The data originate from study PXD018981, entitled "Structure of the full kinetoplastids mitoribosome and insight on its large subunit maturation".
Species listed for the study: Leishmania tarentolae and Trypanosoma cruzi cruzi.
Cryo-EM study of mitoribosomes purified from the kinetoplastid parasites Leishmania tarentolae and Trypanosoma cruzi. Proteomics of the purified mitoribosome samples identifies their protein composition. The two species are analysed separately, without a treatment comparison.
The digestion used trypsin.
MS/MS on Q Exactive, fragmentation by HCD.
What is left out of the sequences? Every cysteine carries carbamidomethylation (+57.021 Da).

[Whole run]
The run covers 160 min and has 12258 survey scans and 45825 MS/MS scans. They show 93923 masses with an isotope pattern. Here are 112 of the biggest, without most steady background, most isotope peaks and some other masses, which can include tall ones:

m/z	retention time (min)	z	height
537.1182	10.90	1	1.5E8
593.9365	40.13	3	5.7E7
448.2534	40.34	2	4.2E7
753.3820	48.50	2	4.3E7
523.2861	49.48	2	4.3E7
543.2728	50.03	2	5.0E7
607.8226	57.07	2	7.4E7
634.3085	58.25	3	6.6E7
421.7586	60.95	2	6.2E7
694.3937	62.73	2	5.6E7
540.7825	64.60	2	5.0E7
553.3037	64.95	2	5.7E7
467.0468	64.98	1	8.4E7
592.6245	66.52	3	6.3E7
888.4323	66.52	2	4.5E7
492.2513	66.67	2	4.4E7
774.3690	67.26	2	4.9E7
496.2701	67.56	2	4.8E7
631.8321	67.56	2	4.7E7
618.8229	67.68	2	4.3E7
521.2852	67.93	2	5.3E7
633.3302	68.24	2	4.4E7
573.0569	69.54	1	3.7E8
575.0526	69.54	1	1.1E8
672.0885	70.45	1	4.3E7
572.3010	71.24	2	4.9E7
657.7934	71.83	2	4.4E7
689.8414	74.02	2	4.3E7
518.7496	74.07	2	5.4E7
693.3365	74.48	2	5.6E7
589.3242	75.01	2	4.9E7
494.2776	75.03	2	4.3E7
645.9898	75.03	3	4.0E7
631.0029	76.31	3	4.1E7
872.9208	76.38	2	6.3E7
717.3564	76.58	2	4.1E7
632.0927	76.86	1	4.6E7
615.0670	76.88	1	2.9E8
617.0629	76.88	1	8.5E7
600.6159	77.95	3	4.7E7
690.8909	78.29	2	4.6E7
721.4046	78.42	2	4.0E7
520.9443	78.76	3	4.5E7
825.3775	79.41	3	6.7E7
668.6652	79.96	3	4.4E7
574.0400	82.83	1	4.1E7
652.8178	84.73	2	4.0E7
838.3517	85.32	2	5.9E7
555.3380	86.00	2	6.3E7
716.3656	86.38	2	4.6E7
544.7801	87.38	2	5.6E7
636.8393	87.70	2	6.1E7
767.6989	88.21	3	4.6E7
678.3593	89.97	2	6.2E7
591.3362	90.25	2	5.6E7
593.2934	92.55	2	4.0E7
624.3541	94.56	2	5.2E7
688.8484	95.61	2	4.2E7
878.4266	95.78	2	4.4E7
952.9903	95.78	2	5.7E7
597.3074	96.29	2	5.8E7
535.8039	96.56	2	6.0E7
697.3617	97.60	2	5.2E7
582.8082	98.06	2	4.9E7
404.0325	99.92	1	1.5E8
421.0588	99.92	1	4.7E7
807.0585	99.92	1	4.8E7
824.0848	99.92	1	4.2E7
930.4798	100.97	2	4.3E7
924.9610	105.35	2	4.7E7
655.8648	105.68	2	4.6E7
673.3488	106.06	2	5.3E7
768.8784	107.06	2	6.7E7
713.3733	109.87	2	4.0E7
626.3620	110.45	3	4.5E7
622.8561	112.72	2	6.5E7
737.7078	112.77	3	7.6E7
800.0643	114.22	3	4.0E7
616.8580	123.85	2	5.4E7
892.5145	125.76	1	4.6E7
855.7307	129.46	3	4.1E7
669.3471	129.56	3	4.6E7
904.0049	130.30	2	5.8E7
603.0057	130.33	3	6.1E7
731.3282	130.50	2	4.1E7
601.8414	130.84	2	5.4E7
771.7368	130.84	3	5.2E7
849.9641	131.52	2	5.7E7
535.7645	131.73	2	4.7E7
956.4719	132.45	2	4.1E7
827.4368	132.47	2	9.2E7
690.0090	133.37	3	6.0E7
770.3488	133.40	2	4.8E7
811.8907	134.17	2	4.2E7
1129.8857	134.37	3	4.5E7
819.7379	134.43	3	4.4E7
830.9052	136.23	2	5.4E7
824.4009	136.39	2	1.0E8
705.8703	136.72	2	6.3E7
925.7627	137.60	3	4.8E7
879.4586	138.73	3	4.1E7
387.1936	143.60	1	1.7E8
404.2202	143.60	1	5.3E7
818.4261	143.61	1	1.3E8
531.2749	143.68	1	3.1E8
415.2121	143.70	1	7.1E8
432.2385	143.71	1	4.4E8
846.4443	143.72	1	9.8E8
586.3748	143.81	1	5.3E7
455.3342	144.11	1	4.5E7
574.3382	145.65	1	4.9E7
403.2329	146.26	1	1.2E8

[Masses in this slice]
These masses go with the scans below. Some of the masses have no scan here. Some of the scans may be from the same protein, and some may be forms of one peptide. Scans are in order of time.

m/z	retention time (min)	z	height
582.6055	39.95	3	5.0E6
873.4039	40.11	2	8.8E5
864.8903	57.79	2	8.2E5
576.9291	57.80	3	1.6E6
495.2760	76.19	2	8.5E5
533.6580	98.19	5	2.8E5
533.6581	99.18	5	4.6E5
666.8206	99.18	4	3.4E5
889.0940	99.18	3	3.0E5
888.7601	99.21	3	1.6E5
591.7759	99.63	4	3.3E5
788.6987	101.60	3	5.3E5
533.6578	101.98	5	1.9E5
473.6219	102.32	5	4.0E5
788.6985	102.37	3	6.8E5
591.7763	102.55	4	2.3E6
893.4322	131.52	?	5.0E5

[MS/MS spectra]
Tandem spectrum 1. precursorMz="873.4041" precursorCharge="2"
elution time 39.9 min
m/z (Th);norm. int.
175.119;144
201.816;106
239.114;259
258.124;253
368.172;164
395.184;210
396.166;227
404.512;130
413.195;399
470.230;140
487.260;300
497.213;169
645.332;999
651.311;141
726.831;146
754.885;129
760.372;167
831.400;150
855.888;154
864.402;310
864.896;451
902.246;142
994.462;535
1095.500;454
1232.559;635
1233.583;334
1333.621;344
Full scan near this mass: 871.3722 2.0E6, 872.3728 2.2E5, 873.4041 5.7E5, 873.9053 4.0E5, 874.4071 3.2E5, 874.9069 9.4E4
Matched peaks: y1+ +R = 175.12 | y4+ +PQS = 487.26 | y6+ +GT = 645.33 | y7+ +D = 760.37 | y8+ +A = 831.40 | y9+ +Y = 994.46 | y10+ +T = 1095.50 | y11+ +H = 1232.56 | y12+ +T = 1333.62 | b3+ +QFH = 413.20 | b5+ +TH = 651.31 | y4-NH3+ = 470.23 | y13-H2O++ = 726.83 | b2-H2O+ = 258.12 | b3-H2O+ = 395.18 | b3-NH3+ = 396.17 | b4-NH3+ = 497.21 | p-H2O++ = 864.40 | p-NH3++ = 864.90 | int HT = 239.11
Best hit: QFHTHTYADGTPQSR
Estimated confidence: high, 99%
From: Dnaj-like protein (LtaPh_3011400, A0A640KMY6)

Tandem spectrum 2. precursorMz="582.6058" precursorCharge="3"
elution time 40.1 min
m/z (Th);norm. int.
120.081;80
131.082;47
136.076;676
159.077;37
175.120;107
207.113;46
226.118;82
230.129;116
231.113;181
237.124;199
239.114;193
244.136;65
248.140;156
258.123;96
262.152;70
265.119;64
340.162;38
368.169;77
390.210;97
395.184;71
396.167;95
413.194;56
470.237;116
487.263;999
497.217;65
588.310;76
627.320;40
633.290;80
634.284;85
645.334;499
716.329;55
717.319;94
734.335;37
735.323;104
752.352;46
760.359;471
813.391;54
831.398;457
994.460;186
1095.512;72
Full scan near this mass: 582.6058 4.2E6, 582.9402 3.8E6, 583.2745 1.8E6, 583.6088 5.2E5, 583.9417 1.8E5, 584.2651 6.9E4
Same neutral mass as scan 1, in a different charge state and at about the same time. The peaks in common include scan 1's b3+, y1+, y4+, y6+, y7+, y8+, y9+ and y10+.
Matched peaks: y1+ +R = 175.12 | y2+ +S = 262.15 | y3+ +Q = 390.21 | y4+ +P = 487.26 | y4++ = 244.14 | y5+ +T = 588.31 | y6+ +G = 645.33 | y7+ +D = 760.36 | y8+ +A = 831.40 | y9+ +Y = 994.46 | y10+ +T = 1095.51 | b3+ +QFH = 413.19 | b6+ +THT = 752.35 | y4-NH3+ = 470.24 | y6-H2O+ = 627.32 | y8-H2O+ = 813.39 | b2-H2O+ = 258.12 | b3-H2O+ = 395.18 | b3-NH3+ = 396.17 | b4-NH3+ = 497.22 | b5-H2O+ = 633.29 | b6-H2O+ = 734.34 | b6-NH3+ = 735.32 | b6-NH3++ = 368.17 | a2+ = 248.14 | int GT-CO = 131.08 | int GT = 159.08 | int PQ = 226.12 | int TY-CO = 237.12 | int HT = 239.11 | int TY = 265.12 | int THT = 340.16 | imm F = 120.08 | imm Y = 136.08
Best hit: QFHTHTYADGTPQSR
Estimated confidence: high, 99%
From: Dnaj-like protein (LtaPh_3011400, A0A640KMY6)

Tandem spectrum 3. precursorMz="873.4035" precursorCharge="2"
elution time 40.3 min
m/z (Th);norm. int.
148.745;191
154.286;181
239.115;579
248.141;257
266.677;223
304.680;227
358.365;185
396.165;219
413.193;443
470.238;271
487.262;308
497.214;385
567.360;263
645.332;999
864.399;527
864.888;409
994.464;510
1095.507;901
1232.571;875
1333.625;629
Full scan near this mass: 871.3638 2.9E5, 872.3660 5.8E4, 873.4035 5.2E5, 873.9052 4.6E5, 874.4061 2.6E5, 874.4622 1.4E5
Same precursor as scan 1 and at about the same time. Recurring here: scan 1's b3+, y4+, y6+, y9+, y10+, y11+ and y12+.
Matched peaks: y4+ = 487.26 | y6+ +GT = 645.33 | y9+ +YAD = 994.46 | y10+ +T = 1095.51 | y11+ +H = 1232.57 | y12+ +T = 1333.63 | b3+ +QFH = 413.19 | y4-NH3+ = 470.24 | b3-NH3+ = 396.17 | b4-NH3+ = 497.21 | a2+ = 248.14 | p-H2O++ = 864.40 | p-NH3++ = 864.89 | int HT = 239.12
Best hit: QFHTHTYADGTPQSR
Estimated confidence: fairly high, 90%
From: Dnaj-like protein (LtaPh_3011400, A0A640KMY6)

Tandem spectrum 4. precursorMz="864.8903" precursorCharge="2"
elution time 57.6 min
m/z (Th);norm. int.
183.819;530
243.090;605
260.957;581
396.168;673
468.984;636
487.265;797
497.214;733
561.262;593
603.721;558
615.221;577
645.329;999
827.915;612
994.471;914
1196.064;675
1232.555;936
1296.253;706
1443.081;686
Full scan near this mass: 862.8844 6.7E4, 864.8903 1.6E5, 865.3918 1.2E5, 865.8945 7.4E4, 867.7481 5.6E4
Relative to scan 3, this peptide measures about 17.03 Da lighter. The peaks in common include that scan's y4+, y6+, y9+ and y11+. Shifted by that mass: scan 3's b3+ to 396.17.
Matched peaks: y4+ = 487.27 | y6+ +GT = 645.33 | y9+ +YAD = 994.47 | y11+ +HT = 1232.56 | b3+ +(-17.03)-QFH = 396.17 | b4+ +T = 497.21
Best hit: (-17.03)-QFHTHTYADGTPQSR
Estimated confidence: fairly high, 90%
From: Dnaj-like protein (LtaPh_3011400, A0A640KMY6)

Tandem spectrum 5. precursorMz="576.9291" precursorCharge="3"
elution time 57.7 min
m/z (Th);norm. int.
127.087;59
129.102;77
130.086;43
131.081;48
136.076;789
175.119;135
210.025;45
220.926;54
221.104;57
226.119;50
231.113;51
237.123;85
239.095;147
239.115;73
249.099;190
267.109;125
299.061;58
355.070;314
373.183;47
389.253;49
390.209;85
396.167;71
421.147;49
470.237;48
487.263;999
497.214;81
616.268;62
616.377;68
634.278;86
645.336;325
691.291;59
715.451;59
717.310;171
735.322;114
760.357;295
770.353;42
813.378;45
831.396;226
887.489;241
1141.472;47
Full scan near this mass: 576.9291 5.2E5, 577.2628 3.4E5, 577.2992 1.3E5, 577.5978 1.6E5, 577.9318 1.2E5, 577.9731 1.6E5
The same neutral mass as scan 4, in a different charge state and at about the same time. Shared peaks include that scan's b3+, b4+, y4+ and y6+.
Matched peaks: y1+ +R = 175.12 | y3+ +QS = 390.21 | y4+ +P = 487.26 | y6+ +GT = 645.34 | y7+ +D = 760.36 | y8+ +A = 831.40 | b3+ +(-17.03)-QFH = 396.17 | b4+ +T = 497.21 | b5+ +H = 634.28 | b6+ +T = 735.32 | b10+ = 1141.47 | y3-NH3+ = 373.18 | y4-NH3+ = 470.24 | y8-H2O+ = 813.38 | b5-H2O+ = 616.27 | b6-H2O+ = 717.31 | a2+ = 231.11 | int HT-H2O = 221.10 | int PQ = 226.12 | int HT = 239.12 | imm Y = 136.08
Best hit: (-17.03)-QFHTHTYADGTPQSR
Estimated confidence: high, 99%
From: Dnaj-like protein (LtaPh_3011400, A0A640KMY6)

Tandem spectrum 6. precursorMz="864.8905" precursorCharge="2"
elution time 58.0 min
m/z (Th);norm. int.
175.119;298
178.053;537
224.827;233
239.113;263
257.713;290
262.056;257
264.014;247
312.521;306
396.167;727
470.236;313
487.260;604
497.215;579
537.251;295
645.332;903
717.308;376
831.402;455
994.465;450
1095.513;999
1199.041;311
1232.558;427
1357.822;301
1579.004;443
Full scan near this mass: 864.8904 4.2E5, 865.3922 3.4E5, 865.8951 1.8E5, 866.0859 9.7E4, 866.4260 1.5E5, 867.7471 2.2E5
Same precursor as scan 4 and at about the same time. The peaks in common include scan 4's b3+, b4+, y4+, y6+, y9+ and y11+.
Matched peaks: y1+ +R = 175.12 | y4+ +PQS = 487.26 | y6+ +GT = 645.33 | y8+ +AD = 831.40 | y9+ +Y = 994.47 | y10+ +T = 1095.51 | y11+ +H = 1232.56 | b3+ +(-17.03)-QFH = 396.17 | b4+ +T = 497.22 | y4-NH3+ = 470.24 | b6-H2O+ = 717.31 | int HT = 239.11
Best hit: (-17.03)-QFHTHTYADGTPQSR
Estimated confidence: high, 99%
From: Dnaj-like protein (LtaPh_3011400, A0A640KMY6)

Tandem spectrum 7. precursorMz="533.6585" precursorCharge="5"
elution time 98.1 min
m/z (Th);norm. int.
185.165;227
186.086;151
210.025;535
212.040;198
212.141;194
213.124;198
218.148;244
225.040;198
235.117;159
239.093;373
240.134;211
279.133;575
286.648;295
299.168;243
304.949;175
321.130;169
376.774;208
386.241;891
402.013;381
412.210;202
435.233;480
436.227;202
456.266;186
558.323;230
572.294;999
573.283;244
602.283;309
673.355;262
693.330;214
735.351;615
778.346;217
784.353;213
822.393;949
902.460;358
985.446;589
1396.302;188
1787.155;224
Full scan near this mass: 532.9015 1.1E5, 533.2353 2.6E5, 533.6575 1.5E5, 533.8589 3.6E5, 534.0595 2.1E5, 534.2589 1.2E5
Matched peaks: y2+ +PY = 279.13 | y3+ +R = 435.23 | y4+ +H = 572.29 | y4++ = 286.65 | y5+ +Y = 735.35 | y6+ +S = 822.39 | y7+ +Y = 985.45 | b8+ = 902.46 | int GQL = 299.17
Best hit: ATKYIHGMPHNMGQLYSYHRPY
Estimated confidence: fairly high, 90%
From: Dnaj-like protein (LtaPh_3011400, A0A640KMY6)

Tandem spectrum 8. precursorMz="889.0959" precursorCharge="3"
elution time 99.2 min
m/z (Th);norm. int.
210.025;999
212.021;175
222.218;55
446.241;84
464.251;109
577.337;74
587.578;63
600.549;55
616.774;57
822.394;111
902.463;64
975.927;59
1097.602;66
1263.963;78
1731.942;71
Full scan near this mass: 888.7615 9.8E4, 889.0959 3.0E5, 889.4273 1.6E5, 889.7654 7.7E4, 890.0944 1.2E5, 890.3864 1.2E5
Matched peaks: y6+ = 822.39 | y16++ = 975.93 | b4+ = 464.25 | b5+ +I = 577.34 | b8+ +HGM = 902.46 | b4-H2O+ = 446.24
Best hit: ATKYIHGMPHNMGQLYSYHRPY with an M+1 precursor
Estimated confidence: low, 60%
From: Dnaj-like protein (LtaPh_3011400, A0A640KMY6), if the peptide is right

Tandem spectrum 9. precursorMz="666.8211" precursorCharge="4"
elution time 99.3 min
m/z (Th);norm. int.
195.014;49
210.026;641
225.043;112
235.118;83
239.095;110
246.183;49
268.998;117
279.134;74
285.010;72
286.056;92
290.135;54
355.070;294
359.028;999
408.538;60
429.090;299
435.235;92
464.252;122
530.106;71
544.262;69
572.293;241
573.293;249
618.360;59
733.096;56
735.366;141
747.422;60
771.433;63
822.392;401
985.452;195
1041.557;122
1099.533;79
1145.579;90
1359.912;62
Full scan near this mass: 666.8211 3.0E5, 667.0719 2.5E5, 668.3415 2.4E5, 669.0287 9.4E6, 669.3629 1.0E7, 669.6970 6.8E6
The same neutral mass as scan 7, in a different charge state. The peaks in common include scan 7's y2+, y3+, y4+, y5+, y6+ and y7+.
Matched peaks: y2+ +PY = 279.13 | y3+ +R = 435.24 | y4+ +H = 572.29 | y5+ +Y = 735.37 | y6+ +S = 822.39 | y7+ +Y = 985.45 | b4+ = 464.25 | int SYHR = 544.26
Best hit: ATKYIHGMPHNMGQLYSYHRPY
Estimated confidence: fairly high, 90%
From: Dnaj-like protein (LtaPh_3011400, A0A640KMY6)

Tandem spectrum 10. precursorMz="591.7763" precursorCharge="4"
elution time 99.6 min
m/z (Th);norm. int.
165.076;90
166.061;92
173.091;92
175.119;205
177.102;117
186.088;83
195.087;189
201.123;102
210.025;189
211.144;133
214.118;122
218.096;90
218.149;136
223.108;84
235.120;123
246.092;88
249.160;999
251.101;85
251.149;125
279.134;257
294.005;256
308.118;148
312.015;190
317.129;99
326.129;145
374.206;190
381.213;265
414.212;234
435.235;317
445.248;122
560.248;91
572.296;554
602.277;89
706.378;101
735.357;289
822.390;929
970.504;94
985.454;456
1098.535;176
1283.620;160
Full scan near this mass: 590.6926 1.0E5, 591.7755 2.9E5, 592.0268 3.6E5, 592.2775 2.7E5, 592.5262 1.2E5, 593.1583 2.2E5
Relative to scan 9, the neutral mass is about 300.18 Da lighter. The peaks in common include scan 9's y2+, y3+, y4+, y5+, y6+ and y7+.
Matched peaks: y2+ +PY = 279.13 | y3+ +R = 435.24 | y4+ +H = 572.30 | y5+ +Y = 735.36 | y6+ +S = 822.39 | y7+ +Y = 985.45 | y8+ +L = 1098.54 | y10+ +GQ = 1283.62 | b3+ +YIH = 414.21 | b5+ +GM = 602.28 | a2+ = 249.16 | int GQ = 186.09 | int HG = 195.09 | int NM-CO = 218.10 | int YS-CO = 223.11 | int PH = 235.12 | int NM = 246.09 | int YS = 251.10 | int IH = 251.15 | int MGQ = 317.13 | int HGM = 326.13
Best hit: YIHGMPHNMGQLYSYHRPY
Estimated confidence: high, 99%
From: Dnaj-like protein (LtaPh_3011400, A0A640KMY6)

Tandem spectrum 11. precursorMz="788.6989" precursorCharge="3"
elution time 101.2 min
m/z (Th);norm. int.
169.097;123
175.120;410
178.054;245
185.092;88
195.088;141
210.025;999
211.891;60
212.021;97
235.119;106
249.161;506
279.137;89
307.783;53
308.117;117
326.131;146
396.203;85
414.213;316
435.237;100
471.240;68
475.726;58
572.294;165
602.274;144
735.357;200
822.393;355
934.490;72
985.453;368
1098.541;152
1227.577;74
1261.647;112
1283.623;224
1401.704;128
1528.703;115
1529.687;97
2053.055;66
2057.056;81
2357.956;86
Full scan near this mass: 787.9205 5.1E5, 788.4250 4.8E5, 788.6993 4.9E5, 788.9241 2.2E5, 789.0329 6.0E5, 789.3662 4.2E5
Same neutral mass as scan 10, in a different charge state, but 2 min later. Recurring here: that scan's y2+, y3+, y4+, y5+, y6+, y7+, y8+ and y10+.
Matched peaks: y2+ +PY = 279.14 | y3+ +R = 435.24 | y4+ +H = 572.29 | y5+ +Y = 735.36 | y6+ +S = 822.39 | y7+ +Y = 985.45 | y8+ +L = 1098.54 | y10+ +GQ = 1283.62 | y12+ +NM = 1528.70 | b3+ +YIH = 414.21 | b4+ +G = 471.24 | b5+ +M = 602.27 | b8++ +PHN = 475.73 | b3-H2O+ = 396.20 | a2+ = 249.16 | int HG = 195.09 | int PH = 235.12 | int HGM = 326.13
Best hit: YIHGMPHNMGQLYSYHRPY
Estimated confidence: high, 99%
From: Dnaj-like protein (LtaPh_3011400, A0A640KMY6)

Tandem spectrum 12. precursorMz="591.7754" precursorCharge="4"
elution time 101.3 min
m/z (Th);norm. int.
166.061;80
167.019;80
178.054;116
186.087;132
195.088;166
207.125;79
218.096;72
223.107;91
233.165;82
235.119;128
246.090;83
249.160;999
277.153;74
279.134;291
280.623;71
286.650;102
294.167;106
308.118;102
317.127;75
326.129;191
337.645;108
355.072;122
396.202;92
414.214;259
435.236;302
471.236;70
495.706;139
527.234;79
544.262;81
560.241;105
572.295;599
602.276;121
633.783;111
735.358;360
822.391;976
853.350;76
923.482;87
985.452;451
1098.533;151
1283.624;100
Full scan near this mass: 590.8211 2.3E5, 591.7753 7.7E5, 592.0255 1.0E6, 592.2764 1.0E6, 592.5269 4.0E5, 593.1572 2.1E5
The same neutral mass as scan 11, at another charge and at about the same time. The peaks in common include that scan's y2+, y3+, y4+, y5+, y6+, y7+, y8+ and y10+.
Matched peaks: y2+ +PY = 279.13 | y3+ +R = 435.24 | y4+ +H = 572.30 | y4++ = 286.65 | y5+ +Y = 735.36 | y6+ +S = 822.39 | y7+ +Y = 985.45 | y8+ +L = 1098.53 | y10+ +GQ = 1283.62 | b2+ +YI = 277.15 | b3+ +H = 414.21 | b4+ +G = 471.24 | b5+ +M = 602.28 | b11++ = 633.78 | b3-H2O+ = 396.20 | a2+ = 249.16 | int GQ = 186.09 | int HG = 195.09 | int PH-CO = 207.13 | int NM-CO = 218.10 | int PH = 235.12 | int NM = 246.09 | int HR = 294.17 | int MGQ = 317.13 | int HGM = 326.13 | int SYHR = 544.26
Best hit: YIHGMPHNMGQLYSYHRPY
Estimated confidence: high, 99%
From: Dnaj-like protein (LtaPh_3011400, A0A640KMY6)

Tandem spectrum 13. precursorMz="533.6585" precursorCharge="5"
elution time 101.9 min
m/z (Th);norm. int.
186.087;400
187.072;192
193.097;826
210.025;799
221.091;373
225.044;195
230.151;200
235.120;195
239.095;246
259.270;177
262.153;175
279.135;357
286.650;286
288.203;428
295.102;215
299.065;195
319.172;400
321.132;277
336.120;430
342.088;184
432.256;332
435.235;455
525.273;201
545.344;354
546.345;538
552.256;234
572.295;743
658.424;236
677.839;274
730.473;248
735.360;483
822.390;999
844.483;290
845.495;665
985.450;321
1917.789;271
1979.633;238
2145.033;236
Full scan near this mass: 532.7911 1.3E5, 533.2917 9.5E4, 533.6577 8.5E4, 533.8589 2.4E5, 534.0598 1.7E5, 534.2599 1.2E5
The same precursor as scan 7, but 4 min later. Shared peaks include scan 7's y2+, y3+, y4+, y4++, y5+, y6+ and y7+.
Matched peaks: y2+ +PY = 279.14 | y3+ +R = 435.24 | y4+ +H = 572.30 | y4++ = 286.65 | y5+ +Y = 735.36 | y6+ +S = 822.39 | y7+ +Y = 985.45
Best hit: ATKYIHGMPHNMGQLYSYHRPY
Estimated confidence: fairly high, 90%
From: Dnaj-like protein (LtaPh_3011400, A0A640KMY6)

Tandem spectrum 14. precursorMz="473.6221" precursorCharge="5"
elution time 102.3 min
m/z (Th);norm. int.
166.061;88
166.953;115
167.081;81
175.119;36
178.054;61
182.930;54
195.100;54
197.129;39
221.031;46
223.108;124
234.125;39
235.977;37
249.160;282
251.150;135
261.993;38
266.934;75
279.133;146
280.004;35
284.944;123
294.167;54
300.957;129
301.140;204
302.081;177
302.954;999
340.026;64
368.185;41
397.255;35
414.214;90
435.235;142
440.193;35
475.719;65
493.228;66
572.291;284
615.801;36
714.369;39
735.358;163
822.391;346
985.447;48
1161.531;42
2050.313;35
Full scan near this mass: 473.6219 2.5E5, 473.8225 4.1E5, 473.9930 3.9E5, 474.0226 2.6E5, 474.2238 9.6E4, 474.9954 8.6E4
Same neutral mass as scan 11, at another charge. The peaks in common include that scan's b3+, b8++, y2+, y3+, y4+, y5+, y6+ and y7+.
Matched peaks: y2+ +PY = 279.13 | y3+ +R = 435.24 | y4+ +H = 572.29 | y5+ +Y = 735.36 | y5++ = 368.19 | y6+ +S = 822.39 | y7+ +Y = 985.45 | y7++ = 493.23 | b3+ +YIH = 414.21 | b8++ = 475.72 | a2+ = 249.16
Best hit: YIHGMPHNMGQLYSYHRPY
Estimated confidence: fairly high, 90%
From: Dnaj-like protein (LtaPh_3011400, A0A640KMY6)

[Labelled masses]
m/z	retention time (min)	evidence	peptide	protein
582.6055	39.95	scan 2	QFHTHTYADGTPQSR	Dnaj-like protein (A0A640KMY6)
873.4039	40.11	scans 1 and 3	QFHTHTYADGTPQSR	Dnaj-like protein (A0A640KMY6)
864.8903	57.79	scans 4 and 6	(-17.03)-QFHTHTYADGTPQSR	Dnaj-like protein (A0A640KMY6)
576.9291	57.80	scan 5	(-17.03)-QFHTHTYADGTPQSR	Dnaj-like protein (A0A640KMY6)
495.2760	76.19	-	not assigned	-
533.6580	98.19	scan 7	ATKYIHGMPHNMGQLYSYHRPY	Dnaj-like protein (A0A640KMY6)
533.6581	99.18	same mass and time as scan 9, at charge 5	ATKYIHGMPHNMGQLYSYHRPY	Dnaj-like protein (A0A640KMY6)
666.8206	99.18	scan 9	ATKYIHGMPHNMGQLYSYHRPY	Dnaj-like protein (A0A640KMY6)
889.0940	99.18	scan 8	ATKYIHGMPHNMGQLYSYHRPY with an M+1 precursor (uncertain)	Dnaj-like protein (A0A640KMY6), if the peptide is right
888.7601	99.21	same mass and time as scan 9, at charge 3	ATKYIHGMPHNMGQLYSYHRPY	Dnaj-like protein (A0A640KMY6)
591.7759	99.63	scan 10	YIHGMPHNMGQLYSYHRPY	Dnaj-like protein (A0A640KMY6)
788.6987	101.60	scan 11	YIHGMPHNMGQLYSYHRPY	Dnaj-like protein (A0A640KMY6)
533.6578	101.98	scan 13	ATKYIHGMPHNMGQLYSYHRPY	Dnaj-like protein (A0A640KMY6)
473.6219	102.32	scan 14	YIHGMPHNMGQLYSYHRPY	Dnaj-like protein (A0A640KMY6)
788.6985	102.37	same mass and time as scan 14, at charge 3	YIHGMPHNMGQLYSYHRPY	Dnaj-like protein (A0A640KMY6)
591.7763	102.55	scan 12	YIHGMPHNMGQLYSYHRPY	Dnaj-like protein (A0A640KMY6)
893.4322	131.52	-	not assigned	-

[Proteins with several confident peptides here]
- Scans 1, 2, 3, 4, 5, 6, 7, 9, 10, 11, 12, 13 and 14: 3 peptides of Dnaj-like protein (LtaPh_3011400, A0A640KMY6). These scans cover residues 389-403 and 410-431 of its 431 residues. Scan 8 may belong here too.